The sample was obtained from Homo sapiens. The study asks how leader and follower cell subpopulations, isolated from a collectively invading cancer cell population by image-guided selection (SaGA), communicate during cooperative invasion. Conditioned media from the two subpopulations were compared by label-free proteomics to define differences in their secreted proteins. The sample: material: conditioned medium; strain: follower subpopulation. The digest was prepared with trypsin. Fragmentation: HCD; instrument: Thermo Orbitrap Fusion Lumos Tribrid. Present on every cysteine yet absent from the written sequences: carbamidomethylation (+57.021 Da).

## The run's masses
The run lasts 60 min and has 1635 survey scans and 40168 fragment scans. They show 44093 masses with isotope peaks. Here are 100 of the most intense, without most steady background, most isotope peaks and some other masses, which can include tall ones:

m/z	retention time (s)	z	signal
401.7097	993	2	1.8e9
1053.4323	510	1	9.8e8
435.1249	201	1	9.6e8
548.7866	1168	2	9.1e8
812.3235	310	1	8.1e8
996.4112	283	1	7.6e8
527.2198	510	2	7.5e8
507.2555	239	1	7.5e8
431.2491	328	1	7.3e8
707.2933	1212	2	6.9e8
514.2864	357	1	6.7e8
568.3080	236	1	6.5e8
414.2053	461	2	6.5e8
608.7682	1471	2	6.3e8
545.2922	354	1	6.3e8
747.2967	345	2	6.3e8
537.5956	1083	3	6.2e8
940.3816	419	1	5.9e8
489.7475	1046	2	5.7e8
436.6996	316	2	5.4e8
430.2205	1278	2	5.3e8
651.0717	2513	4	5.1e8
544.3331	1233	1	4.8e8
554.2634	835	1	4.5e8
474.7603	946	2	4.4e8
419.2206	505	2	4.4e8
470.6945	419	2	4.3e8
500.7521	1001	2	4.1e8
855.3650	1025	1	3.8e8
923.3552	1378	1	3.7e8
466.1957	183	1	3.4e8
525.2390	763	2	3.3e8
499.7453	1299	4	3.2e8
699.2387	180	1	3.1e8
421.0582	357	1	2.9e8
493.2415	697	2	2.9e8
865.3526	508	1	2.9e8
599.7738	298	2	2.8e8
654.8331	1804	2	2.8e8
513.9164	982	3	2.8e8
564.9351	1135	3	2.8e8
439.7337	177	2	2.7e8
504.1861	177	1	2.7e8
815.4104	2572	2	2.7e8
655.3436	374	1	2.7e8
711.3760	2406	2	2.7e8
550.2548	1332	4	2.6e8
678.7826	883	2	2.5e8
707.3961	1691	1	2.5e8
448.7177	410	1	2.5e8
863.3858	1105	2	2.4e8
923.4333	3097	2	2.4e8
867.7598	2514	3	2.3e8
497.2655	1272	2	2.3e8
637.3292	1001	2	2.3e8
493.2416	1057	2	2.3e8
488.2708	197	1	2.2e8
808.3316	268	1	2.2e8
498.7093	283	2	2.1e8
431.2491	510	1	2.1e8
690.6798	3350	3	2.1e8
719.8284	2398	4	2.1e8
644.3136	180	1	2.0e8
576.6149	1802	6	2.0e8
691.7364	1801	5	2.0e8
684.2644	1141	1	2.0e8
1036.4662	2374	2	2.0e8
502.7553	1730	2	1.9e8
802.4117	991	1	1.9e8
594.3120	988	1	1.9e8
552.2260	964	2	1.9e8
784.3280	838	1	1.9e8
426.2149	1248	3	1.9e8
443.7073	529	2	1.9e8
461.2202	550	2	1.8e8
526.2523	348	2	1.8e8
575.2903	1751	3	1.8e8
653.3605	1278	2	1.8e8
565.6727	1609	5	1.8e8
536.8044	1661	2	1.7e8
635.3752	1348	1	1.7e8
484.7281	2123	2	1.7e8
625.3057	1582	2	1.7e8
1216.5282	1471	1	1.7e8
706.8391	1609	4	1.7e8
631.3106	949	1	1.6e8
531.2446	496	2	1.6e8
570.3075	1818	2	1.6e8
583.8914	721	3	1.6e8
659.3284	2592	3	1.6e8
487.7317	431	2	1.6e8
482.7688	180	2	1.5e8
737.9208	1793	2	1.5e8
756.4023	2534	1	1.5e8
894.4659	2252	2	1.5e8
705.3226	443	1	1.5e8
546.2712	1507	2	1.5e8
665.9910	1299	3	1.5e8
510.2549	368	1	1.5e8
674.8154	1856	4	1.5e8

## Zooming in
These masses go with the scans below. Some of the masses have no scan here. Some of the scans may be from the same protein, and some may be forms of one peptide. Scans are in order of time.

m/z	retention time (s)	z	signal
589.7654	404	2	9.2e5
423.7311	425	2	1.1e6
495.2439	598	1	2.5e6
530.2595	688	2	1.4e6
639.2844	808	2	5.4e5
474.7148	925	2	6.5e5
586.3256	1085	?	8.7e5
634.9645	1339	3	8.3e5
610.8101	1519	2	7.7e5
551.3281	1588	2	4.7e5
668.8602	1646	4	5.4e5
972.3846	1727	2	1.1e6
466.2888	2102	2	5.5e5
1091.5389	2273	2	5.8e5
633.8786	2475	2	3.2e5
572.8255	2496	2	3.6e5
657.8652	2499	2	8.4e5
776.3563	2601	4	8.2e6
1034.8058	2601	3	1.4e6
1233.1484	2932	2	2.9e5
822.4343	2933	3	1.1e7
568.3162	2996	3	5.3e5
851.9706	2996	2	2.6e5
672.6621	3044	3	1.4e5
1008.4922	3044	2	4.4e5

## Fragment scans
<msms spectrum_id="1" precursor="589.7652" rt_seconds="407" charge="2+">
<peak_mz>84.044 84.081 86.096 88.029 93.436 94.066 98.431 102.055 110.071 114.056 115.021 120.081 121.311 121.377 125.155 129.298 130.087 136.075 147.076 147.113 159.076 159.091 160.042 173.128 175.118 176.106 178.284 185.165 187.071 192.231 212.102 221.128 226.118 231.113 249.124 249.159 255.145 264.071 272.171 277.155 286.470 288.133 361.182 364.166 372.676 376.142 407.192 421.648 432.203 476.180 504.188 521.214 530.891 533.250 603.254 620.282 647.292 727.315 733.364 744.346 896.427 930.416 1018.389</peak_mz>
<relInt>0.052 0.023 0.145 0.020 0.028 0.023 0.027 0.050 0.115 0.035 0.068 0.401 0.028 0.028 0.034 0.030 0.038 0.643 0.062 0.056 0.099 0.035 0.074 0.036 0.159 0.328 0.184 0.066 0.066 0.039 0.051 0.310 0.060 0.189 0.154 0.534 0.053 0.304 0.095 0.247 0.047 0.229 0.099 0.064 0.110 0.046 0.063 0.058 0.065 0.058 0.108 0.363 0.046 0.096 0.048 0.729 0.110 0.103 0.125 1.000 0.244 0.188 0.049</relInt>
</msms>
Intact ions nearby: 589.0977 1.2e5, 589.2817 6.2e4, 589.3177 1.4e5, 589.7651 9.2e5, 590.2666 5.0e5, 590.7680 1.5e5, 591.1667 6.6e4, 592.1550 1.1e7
Assignments:
175.118	y1 +R
272.171	y2 +P
432.203	y3 +C
533.250	y4 +T
647.292	y5 +N
744.346	y6 +P
372.676	y6^2+
930.416	y8 +GE
249.124	b2 +FT
255.145	y2-NH3
727.315	y6-NH3
364.166	y6-NH3^2+
231.113	b2-H2O
288.133	b3-H2O
221.128	a2
84.044	immonium E-H2O
102.055	immonium E
120.081	immonium F
Peptide: FTGEPNTCPR (0.99)
Protein: Cysteine-rich protein 2 (CRIP2, P52943)

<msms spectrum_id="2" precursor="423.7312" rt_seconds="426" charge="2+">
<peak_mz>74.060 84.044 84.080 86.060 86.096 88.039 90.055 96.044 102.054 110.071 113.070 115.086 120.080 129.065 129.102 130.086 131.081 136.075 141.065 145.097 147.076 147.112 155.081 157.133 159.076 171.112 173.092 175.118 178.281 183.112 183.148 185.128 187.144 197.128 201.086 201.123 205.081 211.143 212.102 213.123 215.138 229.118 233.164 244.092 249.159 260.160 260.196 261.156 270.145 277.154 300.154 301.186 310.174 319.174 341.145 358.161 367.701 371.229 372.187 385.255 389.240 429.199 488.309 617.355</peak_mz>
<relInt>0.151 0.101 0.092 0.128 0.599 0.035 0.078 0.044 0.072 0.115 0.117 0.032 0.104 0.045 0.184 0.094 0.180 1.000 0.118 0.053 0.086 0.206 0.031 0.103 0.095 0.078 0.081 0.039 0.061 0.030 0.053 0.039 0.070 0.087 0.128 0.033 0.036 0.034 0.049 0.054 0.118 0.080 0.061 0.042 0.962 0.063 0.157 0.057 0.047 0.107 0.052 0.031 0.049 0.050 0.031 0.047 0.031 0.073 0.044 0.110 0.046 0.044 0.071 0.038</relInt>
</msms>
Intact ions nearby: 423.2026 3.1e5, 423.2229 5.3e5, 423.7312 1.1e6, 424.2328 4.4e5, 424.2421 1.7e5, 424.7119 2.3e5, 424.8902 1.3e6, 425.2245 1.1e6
Assignments:
147.112	y1 +K
260.196	y2 +L
389.240	y3 +E
488.309	y4 +V
617.355	y5 +E
159.076	b2 +GT
129.102	y1-H2O
130.086	y1-NH3
371.229	y3-H2O
141.065	b2-H2O
212.102	b3-H2O
341.145	b4-H2O
131.081	a2
300.154	int. AEV
358.161	int. EVE
429.199	int. AEVE
74.060	immonium T
84.044	immonium E-H2O
84.080	immonium K-NH3
86.096	immonium L/I
102.054	immonium E
Peptide: GTAEVELK (0.99)
Protein: Pyruvate kinase PKM (PKM, P14618)

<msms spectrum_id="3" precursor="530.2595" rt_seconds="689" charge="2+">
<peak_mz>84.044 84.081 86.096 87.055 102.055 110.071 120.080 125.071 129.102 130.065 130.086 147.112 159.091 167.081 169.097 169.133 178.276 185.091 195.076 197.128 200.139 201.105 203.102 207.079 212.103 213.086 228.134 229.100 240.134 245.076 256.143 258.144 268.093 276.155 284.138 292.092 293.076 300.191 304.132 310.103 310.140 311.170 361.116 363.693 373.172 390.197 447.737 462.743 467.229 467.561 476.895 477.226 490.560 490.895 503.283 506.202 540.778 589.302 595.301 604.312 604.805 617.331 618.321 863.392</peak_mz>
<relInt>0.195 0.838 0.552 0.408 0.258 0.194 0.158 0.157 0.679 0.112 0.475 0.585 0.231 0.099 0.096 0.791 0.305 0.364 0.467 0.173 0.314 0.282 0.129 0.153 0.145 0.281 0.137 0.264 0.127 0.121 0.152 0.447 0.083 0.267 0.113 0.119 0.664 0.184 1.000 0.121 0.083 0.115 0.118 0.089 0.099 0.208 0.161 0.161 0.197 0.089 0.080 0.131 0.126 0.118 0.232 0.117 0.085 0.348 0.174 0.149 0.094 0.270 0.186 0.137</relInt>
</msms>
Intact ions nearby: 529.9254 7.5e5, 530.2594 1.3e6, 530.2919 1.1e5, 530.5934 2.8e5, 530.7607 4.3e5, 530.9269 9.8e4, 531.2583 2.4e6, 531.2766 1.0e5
Assignments:
147.112	y1 +K
276.155	y2 +E
503.283	y4 +NL
863.392	y7 +NMD
197.128	b2 +PV
311.170	b3 +N
129.102	y1-H2O
130.086	y1-NH3
258.144	y2-H2O
169.133	a2
361.116	int. NMD
84.044	immonium E-H2O
84.081	immonium K-NH3
86.096	immonium L/I
87.055	immonium N
102.055	immonium E
Peptide: PVNMDNLEK (0.95)
Protein: Exostosin-like 2 (EXTL2, Q9UBQ6)

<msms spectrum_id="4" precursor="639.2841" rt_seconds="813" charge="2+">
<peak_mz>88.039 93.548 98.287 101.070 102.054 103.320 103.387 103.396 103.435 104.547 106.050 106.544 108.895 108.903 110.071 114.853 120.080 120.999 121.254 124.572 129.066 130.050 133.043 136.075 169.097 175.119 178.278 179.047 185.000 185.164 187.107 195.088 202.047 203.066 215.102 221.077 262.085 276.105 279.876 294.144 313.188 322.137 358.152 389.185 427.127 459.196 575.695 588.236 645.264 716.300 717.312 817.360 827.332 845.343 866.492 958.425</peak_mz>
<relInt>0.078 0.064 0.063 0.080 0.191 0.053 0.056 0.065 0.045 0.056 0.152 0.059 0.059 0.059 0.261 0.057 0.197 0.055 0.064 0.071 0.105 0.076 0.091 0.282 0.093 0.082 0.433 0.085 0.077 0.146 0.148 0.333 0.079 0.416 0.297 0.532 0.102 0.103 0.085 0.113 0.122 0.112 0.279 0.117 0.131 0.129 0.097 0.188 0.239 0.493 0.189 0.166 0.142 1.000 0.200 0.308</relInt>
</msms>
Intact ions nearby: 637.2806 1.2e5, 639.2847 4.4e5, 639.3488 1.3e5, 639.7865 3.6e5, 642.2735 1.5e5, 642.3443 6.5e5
Assignments:
106.050	y1 +S
221.077	y2 +D
195.088	b2 +GH
358.152	b3 +Y
459.196	b4 +T
588.236	b5 +E
645.264	b6 +G
716.300	b7 +A
845.343	b8 +E
958.425	b9 +L
88.039	y1-H2O
203.066	y2-H2O
827.332	b8-H2O
101.070	int. GA-CO
129.066	int. GA
187.107	int. VD-CO
215.102	int. VD
102.054	immonium E
110.071	immonium H
136.075	immonium Y
Peptide: GHYTEGAELVDS (0.99)
Protein: Tubulin beta chain (TUBB, P07437) (or a close relative)

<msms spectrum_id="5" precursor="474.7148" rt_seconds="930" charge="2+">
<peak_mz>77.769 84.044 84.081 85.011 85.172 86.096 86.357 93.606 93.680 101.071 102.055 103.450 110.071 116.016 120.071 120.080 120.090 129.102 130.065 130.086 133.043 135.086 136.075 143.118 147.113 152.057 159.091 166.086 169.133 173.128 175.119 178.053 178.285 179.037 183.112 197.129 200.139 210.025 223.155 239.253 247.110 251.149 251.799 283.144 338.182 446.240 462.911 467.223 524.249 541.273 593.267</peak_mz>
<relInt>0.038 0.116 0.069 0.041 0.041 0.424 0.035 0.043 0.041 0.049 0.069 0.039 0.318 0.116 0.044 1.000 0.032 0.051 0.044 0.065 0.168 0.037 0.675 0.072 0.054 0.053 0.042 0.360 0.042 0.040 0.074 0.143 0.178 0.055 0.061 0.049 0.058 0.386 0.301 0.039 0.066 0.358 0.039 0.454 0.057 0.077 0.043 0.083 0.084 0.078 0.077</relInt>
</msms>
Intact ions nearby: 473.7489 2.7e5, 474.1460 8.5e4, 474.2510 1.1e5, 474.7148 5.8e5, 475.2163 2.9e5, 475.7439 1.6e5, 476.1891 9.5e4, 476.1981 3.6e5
Assignments:
166.086	y1 +F
251.149	b2 +HI
338.182	b3 +S
467.223	b4 +E
524.249	b5 +G
223.155	a2
84.044	immonium E-H2O
86.096	immonium L/I
102.055	immonium E
110.071	immonium H
120.080	immonium F
133.043	immonium C(cam)
Peptide: HISEGCVF (0.95)
Protein: Thioredoxin domain-containing protein 17 (TXNDC17, Q9BRA2)

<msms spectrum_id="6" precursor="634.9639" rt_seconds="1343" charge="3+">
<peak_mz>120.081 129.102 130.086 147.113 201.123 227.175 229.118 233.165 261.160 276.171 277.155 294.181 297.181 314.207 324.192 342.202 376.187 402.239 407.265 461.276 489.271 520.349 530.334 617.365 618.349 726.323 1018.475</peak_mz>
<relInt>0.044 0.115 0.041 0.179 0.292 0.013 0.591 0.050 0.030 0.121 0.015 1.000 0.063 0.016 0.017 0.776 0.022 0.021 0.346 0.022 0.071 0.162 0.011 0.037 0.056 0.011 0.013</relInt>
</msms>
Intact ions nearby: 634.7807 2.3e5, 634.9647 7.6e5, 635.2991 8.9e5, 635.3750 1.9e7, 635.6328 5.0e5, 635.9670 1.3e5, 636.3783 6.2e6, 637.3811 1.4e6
Assignments:
1018.475	y9
229.118	b2 +ID
201.123	a2
Peptide: IDPTGTYHGDSDLQLDR (0.55)
Protein: Tubulin beta chain (TUBB, P07437), if the peptide is right

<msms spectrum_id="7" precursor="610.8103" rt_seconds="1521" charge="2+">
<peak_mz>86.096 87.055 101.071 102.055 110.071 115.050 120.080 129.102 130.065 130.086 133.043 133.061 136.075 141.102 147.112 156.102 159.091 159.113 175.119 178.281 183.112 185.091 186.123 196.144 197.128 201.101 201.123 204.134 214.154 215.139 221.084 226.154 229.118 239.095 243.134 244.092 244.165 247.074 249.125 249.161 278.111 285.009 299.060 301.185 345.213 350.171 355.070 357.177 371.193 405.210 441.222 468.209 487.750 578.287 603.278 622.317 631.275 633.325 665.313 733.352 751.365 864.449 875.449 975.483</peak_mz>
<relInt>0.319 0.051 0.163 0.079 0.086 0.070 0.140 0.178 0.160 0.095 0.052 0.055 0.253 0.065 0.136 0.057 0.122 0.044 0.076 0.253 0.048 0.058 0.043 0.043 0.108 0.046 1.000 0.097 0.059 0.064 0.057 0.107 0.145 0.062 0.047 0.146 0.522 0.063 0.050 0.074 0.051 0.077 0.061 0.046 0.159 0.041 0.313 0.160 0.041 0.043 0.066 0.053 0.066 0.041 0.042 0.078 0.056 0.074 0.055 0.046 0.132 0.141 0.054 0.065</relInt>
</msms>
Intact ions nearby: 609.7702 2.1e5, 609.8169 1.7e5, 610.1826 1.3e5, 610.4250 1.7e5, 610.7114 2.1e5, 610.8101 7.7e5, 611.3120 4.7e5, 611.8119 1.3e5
Assignments:
147.112	y1 +K
244.165	y2 +P
345.213	y3 +T
622.317	y5 +NY
751.365	y6 +E
864.449	y7 +L
229.118	b2 +DI
357.177	b3 +Q
129.102	y1-H2O
130.086	y1-NH3
226.154	y2-H2O
733.352	y6-H2O
975.483	y8-NH3
487.750	y8-H2O^2+
201.123	a2
215.139	int. LE-CO
243.134	int. LE
244.092	int. EN
278.111	int. NY
371.193	int. QLE
86.096	immonium L/I
87.055	immonium N
101.071	immonium Q
102.055	immonium E
136.075	immonium Y
Peptide: DIQLENYTPK (0.99)
Protein: UL16-binding protein 2 (ULBP2, Q9BZM5) (or a close relative)

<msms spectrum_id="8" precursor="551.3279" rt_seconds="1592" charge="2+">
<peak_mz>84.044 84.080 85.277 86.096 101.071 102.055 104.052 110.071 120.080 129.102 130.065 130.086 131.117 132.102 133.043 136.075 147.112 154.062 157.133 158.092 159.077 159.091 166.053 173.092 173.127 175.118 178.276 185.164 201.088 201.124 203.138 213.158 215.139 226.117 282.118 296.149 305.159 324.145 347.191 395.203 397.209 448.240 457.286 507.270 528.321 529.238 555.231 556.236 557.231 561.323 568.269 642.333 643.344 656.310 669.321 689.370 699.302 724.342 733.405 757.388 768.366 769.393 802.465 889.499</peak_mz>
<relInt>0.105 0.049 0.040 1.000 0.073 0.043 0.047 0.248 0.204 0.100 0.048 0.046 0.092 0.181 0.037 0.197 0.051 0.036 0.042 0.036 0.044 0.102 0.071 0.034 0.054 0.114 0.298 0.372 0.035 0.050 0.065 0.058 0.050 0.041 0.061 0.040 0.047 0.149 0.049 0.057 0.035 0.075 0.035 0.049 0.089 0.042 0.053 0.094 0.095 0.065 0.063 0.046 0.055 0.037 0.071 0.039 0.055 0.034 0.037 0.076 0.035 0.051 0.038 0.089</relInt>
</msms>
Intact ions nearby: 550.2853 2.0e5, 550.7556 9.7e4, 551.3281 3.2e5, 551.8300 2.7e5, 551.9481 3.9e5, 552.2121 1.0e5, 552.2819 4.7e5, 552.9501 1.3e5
Assignments:
147.112	y1 +K
347.191	y3 +AE
448.240	y4 +T
561.323	y5 +L
802.465	y7 +LQ
889.499	y8 +S
213.158	b2 +VI
129.102	y1-H2O
130.086	y1-NH3
185.164	a2
84.044	immonium E-H2O
84.080	immonium K-NH3
86.096	immonium L/I
101.071	immonium Q
102.055	immonium E
Peptide: VISLQLTAEK (0.90)
Protein: Peroxiredoxin-6 (PRDX6, P30041)

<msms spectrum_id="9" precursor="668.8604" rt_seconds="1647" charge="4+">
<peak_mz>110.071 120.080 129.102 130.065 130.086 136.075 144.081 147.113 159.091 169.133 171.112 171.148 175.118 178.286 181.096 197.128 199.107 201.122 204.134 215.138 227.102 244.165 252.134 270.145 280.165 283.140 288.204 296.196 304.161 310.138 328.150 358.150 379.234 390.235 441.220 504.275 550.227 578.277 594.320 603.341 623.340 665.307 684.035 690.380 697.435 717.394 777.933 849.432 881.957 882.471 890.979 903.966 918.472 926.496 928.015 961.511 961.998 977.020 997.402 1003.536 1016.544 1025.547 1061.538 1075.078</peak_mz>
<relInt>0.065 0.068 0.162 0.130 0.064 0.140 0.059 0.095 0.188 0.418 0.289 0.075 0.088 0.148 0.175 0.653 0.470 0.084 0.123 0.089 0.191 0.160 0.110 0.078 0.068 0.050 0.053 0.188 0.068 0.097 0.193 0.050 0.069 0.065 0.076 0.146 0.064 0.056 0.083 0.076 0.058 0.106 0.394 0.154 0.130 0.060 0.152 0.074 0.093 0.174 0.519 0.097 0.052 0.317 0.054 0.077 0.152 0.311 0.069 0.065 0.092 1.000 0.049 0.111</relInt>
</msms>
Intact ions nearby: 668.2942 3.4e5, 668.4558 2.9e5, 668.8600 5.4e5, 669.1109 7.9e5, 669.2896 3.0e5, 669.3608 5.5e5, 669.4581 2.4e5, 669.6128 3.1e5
Assignments:
147.113	y1 +K
244.165	y2 +P
697.435	y6
777.933	y14^2+
890.979	y16^2+ +PE
594.320	y16^3+
926.496	y17^2+ +A
977.020	y18^2+ +T
1025.547	y19^2+ +P
684.035	y19^3+
1075.078	y20^2+ +V
199.107	b2 +TP
328.150	b3 +E
623.340	b6 +PVV
129.102	y1-H2O
130.086	y1-NH3
882.471	y16-NH3^2+
1016.544	y19-H2O^2+
181.096	b2-H2O
310.138	b3-H2O
171.112	a2
169.133	int. PV-CO
197.128	int. PV
201.122	int. VT
227.102	int. PE
252.134	int. PTA-H2O
270.145	int. PTA
296.196	int. PVV
Peptide: TPEPVVPTAPELRPSTSTDRPVTPK (0.90)
Protein: Mediator of DNA damage checkpoint protein 1 (MDC1, Q14676)

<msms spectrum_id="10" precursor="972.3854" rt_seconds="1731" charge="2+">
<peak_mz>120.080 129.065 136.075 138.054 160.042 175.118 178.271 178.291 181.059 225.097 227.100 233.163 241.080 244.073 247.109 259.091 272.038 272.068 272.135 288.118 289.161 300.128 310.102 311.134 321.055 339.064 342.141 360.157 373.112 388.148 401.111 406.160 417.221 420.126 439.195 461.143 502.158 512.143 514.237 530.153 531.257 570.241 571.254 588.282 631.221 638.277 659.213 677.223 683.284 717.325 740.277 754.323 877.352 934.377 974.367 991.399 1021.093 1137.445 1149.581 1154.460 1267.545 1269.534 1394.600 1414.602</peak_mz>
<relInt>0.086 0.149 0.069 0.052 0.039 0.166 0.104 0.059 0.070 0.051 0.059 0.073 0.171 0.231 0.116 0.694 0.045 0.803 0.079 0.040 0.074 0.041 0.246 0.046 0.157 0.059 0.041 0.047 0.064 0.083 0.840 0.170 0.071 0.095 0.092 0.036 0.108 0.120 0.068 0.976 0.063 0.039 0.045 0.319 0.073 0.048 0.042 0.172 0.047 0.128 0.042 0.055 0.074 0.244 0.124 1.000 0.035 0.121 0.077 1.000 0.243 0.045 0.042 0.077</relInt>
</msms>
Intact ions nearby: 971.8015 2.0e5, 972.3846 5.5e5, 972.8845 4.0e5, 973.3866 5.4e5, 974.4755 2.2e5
Assignments:
175.118	y1 +R
289.161	y2 +N
417.221	y3 +Q
531.257	y4 +N
588.282	y5 +G
717.325	y6 +E
877.352	y7 +C
934.377	y8 +G
991.399	y9 +G
1154.460	y10 +Y
1267.545	y11 +I
1414.602	y12 +F
272.068	b2 +[Gln->pyro-Glu]-QC
401.111	b3 +E
530.153	b4 +E
677.223	b5 +F
272.135	y2-NH3
514.237	y4-NH3
571.254	y5-NH3
974.367	y9-NH3
512.143	b4-H2O
659.213	b5-H2O
244.073	a2
502.158	a4
241.080	int. EE-H2O
259.091	int. EE
300.128	int. GNQ
388.148	int. EEF-H2O
406.160	int. EEF
461.143	int. CEGN
120.080	immonium F
136.075	immonium Y
Peptide: [Gln->pyro-Glu]-QCEEFIYGGCEGNQNR (0.99)
Protein: Tissue factor pathway inhibitor (TFPI, P10646)

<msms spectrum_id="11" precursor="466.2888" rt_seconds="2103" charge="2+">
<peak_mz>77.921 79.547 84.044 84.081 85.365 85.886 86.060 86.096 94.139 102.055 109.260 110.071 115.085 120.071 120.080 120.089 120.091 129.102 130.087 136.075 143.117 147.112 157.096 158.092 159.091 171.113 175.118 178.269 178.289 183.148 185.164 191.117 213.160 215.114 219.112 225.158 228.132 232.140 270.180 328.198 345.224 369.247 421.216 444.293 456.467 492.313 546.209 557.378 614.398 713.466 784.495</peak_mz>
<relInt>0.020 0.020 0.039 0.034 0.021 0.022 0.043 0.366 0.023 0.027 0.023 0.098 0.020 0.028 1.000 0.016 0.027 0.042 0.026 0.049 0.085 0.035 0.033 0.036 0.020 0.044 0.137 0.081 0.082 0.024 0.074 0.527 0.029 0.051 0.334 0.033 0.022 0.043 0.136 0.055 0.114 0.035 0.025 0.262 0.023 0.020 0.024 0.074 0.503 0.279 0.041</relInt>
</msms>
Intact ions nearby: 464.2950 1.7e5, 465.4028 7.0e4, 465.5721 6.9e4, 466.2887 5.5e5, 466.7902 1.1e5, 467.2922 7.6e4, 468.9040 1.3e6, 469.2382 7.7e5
Assignments:
175.118	y1 +R
232.140	y2 +G
345.224	y3 +I
444.293	y4 +V
557.378	y5 +I
614.398	y6 +G
713.466	y7 +V
784.495	y8 +A
219.112	b2 +FA
158.092	y1-NH3
215.114	y2-NH3
328.198	y3-NH3
191.117	a2
129.102	int. VG-CO
143.117	int. AV-CO
157.096	int. VG
171.113	int. AV
185.164	int. IV-CO
213.160	int. IV
228.132	int. AVG
270.180	int. VGI
369.247	int. VGIV
86.096	immonium L/I
120.080	immonium F
Peptide: FAVGIVIGR (0.99)
Protein: Far upstream element-binding protein 1 (FUBP1, Q96AE4) (or a close relative)

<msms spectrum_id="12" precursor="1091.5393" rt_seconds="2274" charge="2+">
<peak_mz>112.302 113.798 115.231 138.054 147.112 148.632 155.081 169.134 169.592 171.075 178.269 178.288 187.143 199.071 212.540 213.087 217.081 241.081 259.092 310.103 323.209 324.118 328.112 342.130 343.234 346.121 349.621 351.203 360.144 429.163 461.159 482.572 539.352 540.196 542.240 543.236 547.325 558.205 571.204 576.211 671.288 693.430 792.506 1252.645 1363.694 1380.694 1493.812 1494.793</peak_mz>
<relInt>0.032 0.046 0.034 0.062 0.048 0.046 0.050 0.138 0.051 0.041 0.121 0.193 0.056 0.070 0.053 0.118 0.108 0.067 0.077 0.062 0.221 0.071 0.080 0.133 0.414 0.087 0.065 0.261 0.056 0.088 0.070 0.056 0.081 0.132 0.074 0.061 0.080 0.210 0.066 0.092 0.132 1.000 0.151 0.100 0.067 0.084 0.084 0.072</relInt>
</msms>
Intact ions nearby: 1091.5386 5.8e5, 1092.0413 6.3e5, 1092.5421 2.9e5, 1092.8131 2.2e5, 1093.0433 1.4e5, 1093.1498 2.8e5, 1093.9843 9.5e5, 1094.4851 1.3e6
Assignments:
147.112	y1 +K
343.234	y3 +PV
539.352	y5 +PV
693.430	y7 +PG
792.506	y8 +V
1252.645	y12
1380.694	y13 +Q
1493.812	y14 +I
217.081	b2 +ES
346.121	b3 +E
576.211	b5 +ET
1363.694	y13-NH3
199.071	b2-H2O
328.112	b3-H2O
558.205	b5-H2O
671.288	b6-H2O
155.081	int. PG
241.081	int. EE-H2O
259.092	int. EE
351.203	int. VPGP
547.325	int. PGPVPV
Peptide: ESEETIIQTDEDVPGPVPVK (0.99)
Protein: Receptor-type tyrosine-protein phosphatase kappa (PTPRK, Q15262)

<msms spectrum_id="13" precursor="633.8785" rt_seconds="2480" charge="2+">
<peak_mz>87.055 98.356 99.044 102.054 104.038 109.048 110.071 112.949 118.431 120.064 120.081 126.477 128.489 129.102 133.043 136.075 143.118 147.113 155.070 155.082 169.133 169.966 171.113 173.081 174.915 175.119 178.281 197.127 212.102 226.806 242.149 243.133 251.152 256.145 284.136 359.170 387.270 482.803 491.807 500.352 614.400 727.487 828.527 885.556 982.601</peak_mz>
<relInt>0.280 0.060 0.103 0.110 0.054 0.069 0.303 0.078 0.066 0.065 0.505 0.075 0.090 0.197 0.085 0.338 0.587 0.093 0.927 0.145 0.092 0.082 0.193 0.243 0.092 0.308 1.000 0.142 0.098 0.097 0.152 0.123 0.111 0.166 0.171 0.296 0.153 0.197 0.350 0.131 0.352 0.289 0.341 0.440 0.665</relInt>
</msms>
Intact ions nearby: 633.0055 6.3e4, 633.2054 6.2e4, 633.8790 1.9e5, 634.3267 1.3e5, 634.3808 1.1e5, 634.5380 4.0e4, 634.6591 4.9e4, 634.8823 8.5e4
Assignments:
175.119	y1 +R
387.270	y3 +LV
500.352	y4 +I
614.400	y5 +N
727.487	y6 +L
828.527	y7 +T
885.556	y8 +G
982.601	y9 +P
491.807	y9^2+
171.113	b2 +GL
482.803	y9-H2O^2+
143.118	a2
87.055	immonium N
Peptide: GLNPGTLNILVR (0.99)
Protein: Receptor-type tyrosine-protein phosphatase kappa (PTPRK, Q15262)

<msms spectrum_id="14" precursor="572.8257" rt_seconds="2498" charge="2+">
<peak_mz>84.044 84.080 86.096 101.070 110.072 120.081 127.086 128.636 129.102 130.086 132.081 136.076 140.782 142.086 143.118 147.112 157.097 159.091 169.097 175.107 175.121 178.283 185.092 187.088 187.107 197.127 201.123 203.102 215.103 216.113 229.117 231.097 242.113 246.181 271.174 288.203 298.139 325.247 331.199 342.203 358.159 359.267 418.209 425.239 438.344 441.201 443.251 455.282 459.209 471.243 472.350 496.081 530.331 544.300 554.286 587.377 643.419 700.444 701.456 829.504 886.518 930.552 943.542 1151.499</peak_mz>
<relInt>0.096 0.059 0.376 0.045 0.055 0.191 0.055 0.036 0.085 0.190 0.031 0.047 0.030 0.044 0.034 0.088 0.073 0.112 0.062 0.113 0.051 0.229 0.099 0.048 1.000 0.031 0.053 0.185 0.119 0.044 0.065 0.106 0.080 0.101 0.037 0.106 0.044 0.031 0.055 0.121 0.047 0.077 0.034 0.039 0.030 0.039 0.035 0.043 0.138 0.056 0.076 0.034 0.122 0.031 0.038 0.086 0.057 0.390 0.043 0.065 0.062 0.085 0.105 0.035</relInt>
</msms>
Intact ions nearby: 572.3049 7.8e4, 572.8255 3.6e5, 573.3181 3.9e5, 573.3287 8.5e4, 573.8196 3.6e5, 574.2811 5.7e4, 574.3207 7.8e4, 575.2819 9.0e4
Assignments:
147.112	y1 +K
246.181	y2 +V
359.267	y3 +L
472.350	y4 +I
587.377	y5 +D
829.504	y7 +EI
930.552	y8 +T
215.103	b2 +DV
129.102	y1-H2O
130.086	y1-NH3
298.139	b3-H2O
187.107	a2
342.203	int. IDI
358.159	int. EID
443.251	int. VTEI
459.209	int. TEID
471.243	int. EIDI
84.044	immonium E-H2O
84.080	immonium K-NH3
86.096	immonium L/I
Peptide: DVTEIDILVK (0.99)
Protein: Glycoprotein integral membrane protein 1 (GINM1, Q9NU53)

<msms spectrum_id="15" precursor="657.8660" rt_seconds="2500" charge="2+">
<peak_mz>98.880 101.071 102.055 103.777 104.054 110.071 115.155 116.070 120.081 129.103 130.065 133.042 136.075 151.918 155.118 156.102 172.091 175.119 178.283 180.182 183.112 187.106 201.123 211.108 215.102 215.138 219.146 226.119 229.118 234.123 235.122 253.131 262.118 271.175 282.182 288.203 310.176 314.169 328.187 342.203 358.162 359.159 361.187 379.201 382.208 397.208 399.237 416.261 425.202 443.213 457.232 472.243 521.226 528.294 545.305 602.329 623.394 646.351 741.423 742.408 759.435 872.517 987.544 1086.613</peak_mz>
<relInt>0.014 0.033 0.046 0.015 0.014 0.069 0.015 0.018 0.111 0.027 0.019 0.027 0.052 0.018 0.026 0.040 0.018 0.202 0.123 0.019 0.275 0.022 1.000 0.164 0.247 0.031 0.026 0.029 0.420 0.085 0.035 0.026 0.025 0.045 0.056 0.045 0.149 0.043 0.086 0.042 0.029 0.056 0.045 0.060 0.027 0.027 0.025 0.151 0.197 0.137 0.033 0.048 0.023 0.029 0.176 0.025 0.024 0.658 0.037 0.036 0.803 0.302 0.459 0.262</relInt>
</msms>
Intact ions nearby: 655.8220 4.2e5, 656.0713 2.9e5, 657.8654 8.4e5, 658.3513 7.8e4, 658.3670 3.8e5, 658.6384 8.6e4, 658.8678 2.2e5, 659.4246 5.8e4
Assignments:
175.119	y1 +R
288.203	y2 +L
416.261	y3 +Q
545.305	y4 +E
646.351	y5 +T
759.435	y6 +L
872.517	y7 +I
987.544	y8 +D
1086.613	y9 +V
229.118	b2 +EV
328.187	b3 +V
443.213	b4 +D
271.175	y2-NH3
399.237	y3-NH3
741.423	y6-H2O
742.408	y6-NH3
211.108	b2-H2O
310.176	b3-H2O
425.202	b4-H2O
102.055	a1
201.123	a2
187.106	int. VD-CO
215.102	int. VD
215.138	int. LT
314.169	int. VVD
342.203	int. DIL
472.243	int. LTEQ
101.071	immonium Q
Peptide: EVVDILTEQLR (0.99)
Protein: UL16-binding protein 2 (ULBP2, Q9BZM5)

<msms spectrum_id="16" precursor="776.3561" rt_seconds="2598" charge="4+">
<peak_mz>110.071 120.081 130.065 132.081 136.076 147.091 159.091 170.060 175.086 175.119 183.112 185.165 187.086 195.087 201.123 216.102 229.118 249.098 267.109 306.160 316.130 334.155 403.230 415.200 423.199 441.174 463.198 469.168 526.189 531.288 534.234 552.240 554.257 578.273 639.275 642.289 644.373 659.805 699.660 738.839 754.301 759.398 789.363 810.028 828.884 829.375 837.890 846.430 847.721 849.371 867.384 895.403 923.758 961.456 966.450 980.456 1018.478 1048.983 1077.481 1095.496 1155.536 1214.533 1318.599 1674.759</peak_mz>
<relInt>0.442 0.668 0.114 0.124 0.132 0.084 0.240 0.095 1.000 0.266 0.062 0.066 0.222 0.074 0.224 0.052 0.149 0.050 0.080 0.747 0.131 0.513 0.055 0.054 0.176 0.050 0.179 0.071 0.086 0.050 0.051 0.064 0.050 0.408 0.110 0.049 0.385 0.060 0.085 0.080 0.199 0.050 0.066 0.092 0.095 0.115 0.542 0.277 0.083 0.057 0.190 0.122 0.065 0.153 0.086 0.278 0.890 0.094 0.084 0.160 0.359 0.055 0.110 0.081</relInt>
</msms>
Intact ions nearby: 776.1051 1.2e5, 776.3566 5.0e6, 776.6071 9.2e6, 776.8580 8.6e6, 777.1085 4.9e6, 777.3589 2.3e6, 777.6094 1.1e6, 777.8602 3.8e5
Assignments:
175.119	y1 +R
403.230	y3 +LD
531.288	y4 +Q
644.373	y5 +L
759.398	y6 +D
846.430	y7 +S
961.456	y8 +D
1018.478	y9 +G
1155.536	y10 +H
578.273	y10^2+
1318.599	y11 +Y
659.805	y11^2+
738.839	y13^2+ +GT
789.363	y14^2+ +T
1674.759	y15 +P
837.890	y15^2+
895.403	y16^2+ +D
980.456	y18^2+ +GI
1048.983	y19^2+ +H
699.660	y19^3+
1214.533	y22^2+ +SDE
810.028	y22^3+
847.721	y23^3+ +I
923.758	y25^3+ +EV
334.155	b2 +FW
463.198	b3 +E
828.884	y15-H2O^2+
829.375	y15-NH3^2+
306.160	a2
183.112	int. IS-H2O
195.087	int. HG
201.123	int. IS
229.118	int. EV
249.098	int. EH-H2O
267.109	int. EH
316.130	int. WE
415.200	int. WEV
423.199	int. HGID
469.168	int. SDEH
110.071	immonium H
120.081	immonium F
136.076	immonium Y
159.091	immonium W
Peptide: FWEVISDEHGIDPTGTYHGDSDLQLDR (0.99)
Protein: Tubulin beta chain (TUBB, P07437)

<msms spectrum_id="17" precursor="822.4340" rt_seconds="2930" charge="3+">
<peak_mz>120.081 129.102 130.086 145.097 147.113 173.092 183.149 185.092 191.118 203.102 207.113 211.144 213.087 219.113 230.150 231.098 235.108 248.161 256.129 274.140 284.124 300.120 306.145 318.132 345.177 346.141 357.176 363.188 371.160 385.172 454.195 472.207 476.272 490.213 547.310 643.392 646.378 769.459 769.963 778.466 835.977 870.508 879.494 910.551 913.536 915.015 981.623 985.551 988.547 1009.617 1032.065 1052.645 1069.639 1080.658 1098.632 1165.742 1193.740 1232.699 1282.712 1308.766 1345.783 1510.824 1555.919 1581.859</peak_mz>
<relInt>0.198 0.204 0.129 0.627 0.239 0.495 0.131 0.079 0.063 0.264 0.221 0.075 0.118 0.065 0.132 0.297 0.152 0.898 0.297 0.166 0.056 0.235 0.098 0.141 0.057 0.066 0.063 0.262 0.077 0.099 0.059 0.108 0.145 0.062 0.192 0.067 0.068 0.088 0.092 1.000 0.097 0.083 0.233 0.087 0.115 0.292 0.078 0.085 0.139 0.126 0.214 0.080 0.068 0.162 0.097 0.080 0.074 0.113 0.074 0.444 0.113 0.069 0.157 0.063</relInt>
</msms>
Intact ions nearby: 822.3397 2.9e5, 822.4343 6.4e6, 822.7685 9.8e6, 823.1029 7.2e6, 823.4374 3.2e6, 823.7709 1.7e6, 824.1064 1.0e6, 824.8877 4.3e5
Assignments:
147.113	y1 +K
248.161	y2 +T
363.188	y3 +D
476.272	y4 +L
547.310	y5 +A
646.378	y6 +V
913.536	y9 +PVA
1069.639	y10 +R
1232.699	y11 +Y
1345.783	y12 +L
1555.919	y14 +PI
778.466	y14^2+
835.977	y15^2+ +D
879.494	y16^2+ +S
915.015	y17^2+ +A
988.547	y18^2+ +F
1032.065	y19^2+ +S
173.092	b2 +TA
274.140	b3 +T
490.213	b5 +ES
129.102	y1-H2O
130.086	y1-NH3
230.150	y2-H2O
345.177	y3-H2O
769.459	y14-H2O^2+
256.129	b3-H2O
385.172	b4-H2O
472.207	b5-H2O
145.097	a2
183.149	int. PI-CO
185.092	int. DP-CO
191.118	int. FA-CO
203.102	int. TE-CO
207.113	int. SF-CO
211.144	int. PI
213.087	int. DP
219.113	int. FA
231.098	int. TE
235.108	int. SF
300.120	int. SDP
306.145	int. SFA
318.132	int. TES
643.392	int. PILYR
120.081	immonium F
769.963	y14-H2O^2+ M+1
Peptide: TATESFASDPILYRPVAVALDTK (0.99)
Protein: Pyruvate kinase PKM (PKM, P14618)

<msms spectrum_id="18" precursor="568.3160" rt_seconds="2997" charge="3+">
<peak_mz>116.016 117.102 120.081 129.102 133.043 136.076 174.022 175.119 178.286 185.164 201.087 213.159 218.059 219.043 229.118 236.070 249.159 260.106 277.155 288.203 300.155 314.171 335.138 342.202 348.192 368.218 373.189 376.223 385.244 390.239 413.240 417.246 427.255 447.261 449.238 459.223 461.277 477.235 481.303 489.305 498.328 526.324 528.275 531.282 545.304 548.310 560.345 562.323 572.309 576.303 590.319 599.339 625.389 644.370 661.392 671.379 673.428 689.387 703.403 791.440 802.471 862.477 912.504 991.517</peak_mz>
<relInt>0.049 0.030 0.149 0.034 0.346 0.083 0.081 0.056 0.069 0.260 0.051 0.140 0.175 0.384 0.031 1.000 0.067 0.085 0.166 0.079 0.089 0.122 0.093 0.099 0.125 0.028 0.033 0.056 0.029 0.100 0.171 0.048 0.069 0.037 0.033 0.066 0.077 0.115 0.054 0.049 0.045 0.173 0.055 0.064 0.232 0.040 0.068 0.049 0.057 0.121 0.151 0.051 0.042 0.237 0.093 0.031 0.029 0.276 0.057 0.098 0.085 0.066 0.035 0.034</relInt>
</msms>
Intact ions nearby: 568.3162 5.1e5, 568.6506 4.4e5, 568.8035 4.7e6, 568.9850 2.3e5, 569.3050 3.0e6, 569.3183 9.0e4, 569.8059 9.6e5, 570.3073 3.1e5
Assignments:
175.119	y1 +R
288.203	y2 +L
417.246	y3 +E
545.304	y4 +Q
644.370	y5 +V
791.440	y6 +F
862.477	y7 +A
991.517	y8 +E
599.339	b5
912.504	b8 +IEA
528.275	y4-NH3
120.081	immonium F
Peptide: VKEEIIEAFVQELR (0.99)
Protein: Vasodilator-stimulated phosphoprotein (VASP, P50552)

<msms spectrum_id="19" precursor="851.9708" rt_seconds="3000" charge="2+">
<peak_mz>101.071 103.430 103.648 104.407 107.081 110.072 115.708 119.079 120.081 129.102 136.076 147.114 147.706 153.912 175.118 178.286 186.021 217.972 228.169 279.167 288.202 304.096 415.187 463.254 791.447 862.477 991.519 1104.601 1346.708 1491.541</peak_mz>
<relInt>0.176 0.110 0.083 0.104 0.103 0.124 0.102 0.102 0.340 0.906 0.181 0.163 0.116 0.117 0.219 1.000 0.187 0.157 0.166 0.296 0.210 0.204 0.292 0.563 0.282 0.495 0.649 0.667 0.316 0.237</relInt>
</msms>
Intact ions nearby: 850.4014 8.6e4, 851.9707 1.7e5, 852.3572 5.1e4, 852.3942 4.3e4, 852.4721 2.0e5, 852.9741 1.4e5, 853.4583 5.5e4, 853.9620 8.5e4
The same neutral mass as scan 18, in a different charge state and at about the same time. Recurring here: that scan's y1, y2, y6, y7 and y8.
Assignments:
175.118	y1 +R
288.202	y2 +L
791.447	y6
862.477	y7 +A
991.519	y8 +E
1104.601	y9 +I
1346.708	y11 +EI
228.169	b2 +VK
101.071	immonium Q
120.081	immonium F
Peptide: VKEEIIEAFVQELR (0.98)
Protein: Vasodilator-stimulated phosphoprotein (VASP, P50552)

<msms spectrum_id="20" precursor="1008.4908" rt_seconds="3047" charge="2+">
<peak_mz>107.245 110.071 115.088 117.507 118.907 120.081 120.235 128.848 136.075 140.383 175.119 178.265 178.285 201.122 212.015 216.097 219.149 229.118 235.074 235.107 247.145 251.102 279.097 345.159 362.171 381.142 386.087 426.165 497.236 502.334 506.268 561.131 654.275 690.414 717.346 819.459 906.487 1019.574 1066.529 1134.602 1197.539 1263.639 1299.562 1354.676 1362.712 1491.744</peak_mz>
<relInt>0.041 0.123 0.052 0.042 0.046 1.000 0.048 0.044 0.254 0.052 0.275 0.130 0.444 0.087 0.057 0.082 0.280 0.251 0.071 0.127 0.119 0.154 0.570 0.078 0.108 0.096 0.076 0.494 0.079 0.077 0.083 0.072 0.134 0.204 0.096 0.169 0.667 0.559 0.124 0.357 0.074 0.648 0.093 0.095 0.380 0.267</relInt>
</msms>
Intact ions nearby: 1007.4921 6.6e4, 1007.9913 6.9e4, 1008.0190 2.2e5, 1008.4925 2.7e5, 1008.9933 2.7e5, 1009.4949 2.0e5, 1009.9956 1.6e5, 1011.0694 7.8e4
Assignments:
175.119	y1 +R
502.334	y4 +TII
690.414	y6 +TS
819.459	y7 +E
906.487	y8 +S
1019.574	y9 +I
1134.602	y10 +D
1263.639	y11 +E
1362.712	y12 +V
1491.744	y13 +E
279.097	b2 +YD
426.165	b3 +F
654.275	b5 +VE
1197.539	b10
251.102	a2
201.122	int. IS
219.149	int. FV-CO
229.118	int. VE
247.145	int. FV
362.171	int. DFV
120.081	immonium F
136.075	immonium Y
Peptide: YDFVEVEDISETSTIIR (0.99)
Protein: Platelet-derived growth factor D (PDGFD, Q9GZP0)

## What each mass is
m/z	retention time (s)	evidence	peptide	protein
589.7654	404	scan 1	FTGEPNTCPR	CRIP2
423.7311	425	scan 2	GTAEVELK	PKM
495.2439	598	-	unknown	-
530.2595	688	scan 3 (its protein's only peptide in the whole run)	PVNMDNLEK	EXTL2 (rests on one peptide)
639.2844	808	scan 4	GHYTEGAELVDS	TUBB (or a close relative)
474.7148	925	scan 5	HISEGCVF	TXNDC17
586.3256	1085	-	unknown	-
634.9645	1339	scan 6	IDPTGTYHGDSDLQLDR (uncertain)	TUBB, if the peptide is right
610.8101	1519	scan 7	DIQLENYTPK	ULBP2 (or a close relative)
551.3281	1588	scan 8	VISLQLTAEK	PRDX6
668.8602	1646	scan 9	TPEPVVPTAPELRPSTSTDRPVTPK	MDC1
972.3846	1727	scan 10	[Gln->pyro-Glu]-QCEEFIYGGCEGNQNR	TFPI
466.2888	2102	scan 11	FAVGIVIGR	FUBP1 (or a close relative)
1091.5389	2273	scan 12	ESEETIIQTDEDVPGPVPVK	PTPRK
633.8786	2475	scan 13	GLNPGTLNILVR	PTPRK
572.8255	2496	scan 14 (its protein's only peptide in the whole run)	DVTEIDILVK	GINM1 (rests on one peptide)
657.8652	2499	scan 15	EVVDILTEQLR	ULBP2
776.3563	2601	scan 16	FWEVISDEHGIDPTGTYHGDSDLQLDR	TUBB
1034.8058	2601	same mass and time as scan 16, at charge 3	FWEVISDEHGIDPTGTYHGDSDLQLDR	TUBB
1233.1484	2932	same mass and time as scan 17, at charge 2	TATESFASDPILYRPVAVALDTK	PKM
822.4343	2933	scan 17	TATESFASDPILYRPVAVALDTK	PKM
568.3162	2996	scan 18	VKEEIIEAFVQELR	VASP
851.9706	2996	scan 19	VKEEIIEAFVQELR	VASP
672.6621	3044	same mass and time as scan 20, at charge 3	YDFVEVEDISETSTIIR	PDGFD
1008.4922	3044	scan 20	YDFVEVEDISETSTIIR	PDGFD

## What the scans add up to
- Scans 2 and 17: 2 peptides of Pyruvate kinase PKM (PKM, P14618). These scans cover residues 93-115 and 128-135 of its 531 residues.
- Scans 4 and 16: 2 peptides of Tubulin beta chain (TUBB, P07437). These scans cover residues 20-46 and 104-115 of its 444 residues. 1 of the peptides could also come from a close relative. Scan 6 may belong here too.
- Scans 7 and 15: 2 peptides of UL16-binding protein 2 (ULBP2, Q9BZM5). These scans cover residues 96-116 of its 246 residues. 1 of the peptides could also come from a close relative.
- Scans 12 and 13: 2 peptides of Receptor-type tyrosine-protein phosphatase kappa (PTPRK, Q15262). These scans cover residues 117-128 and 477-496 of its 1439 residues.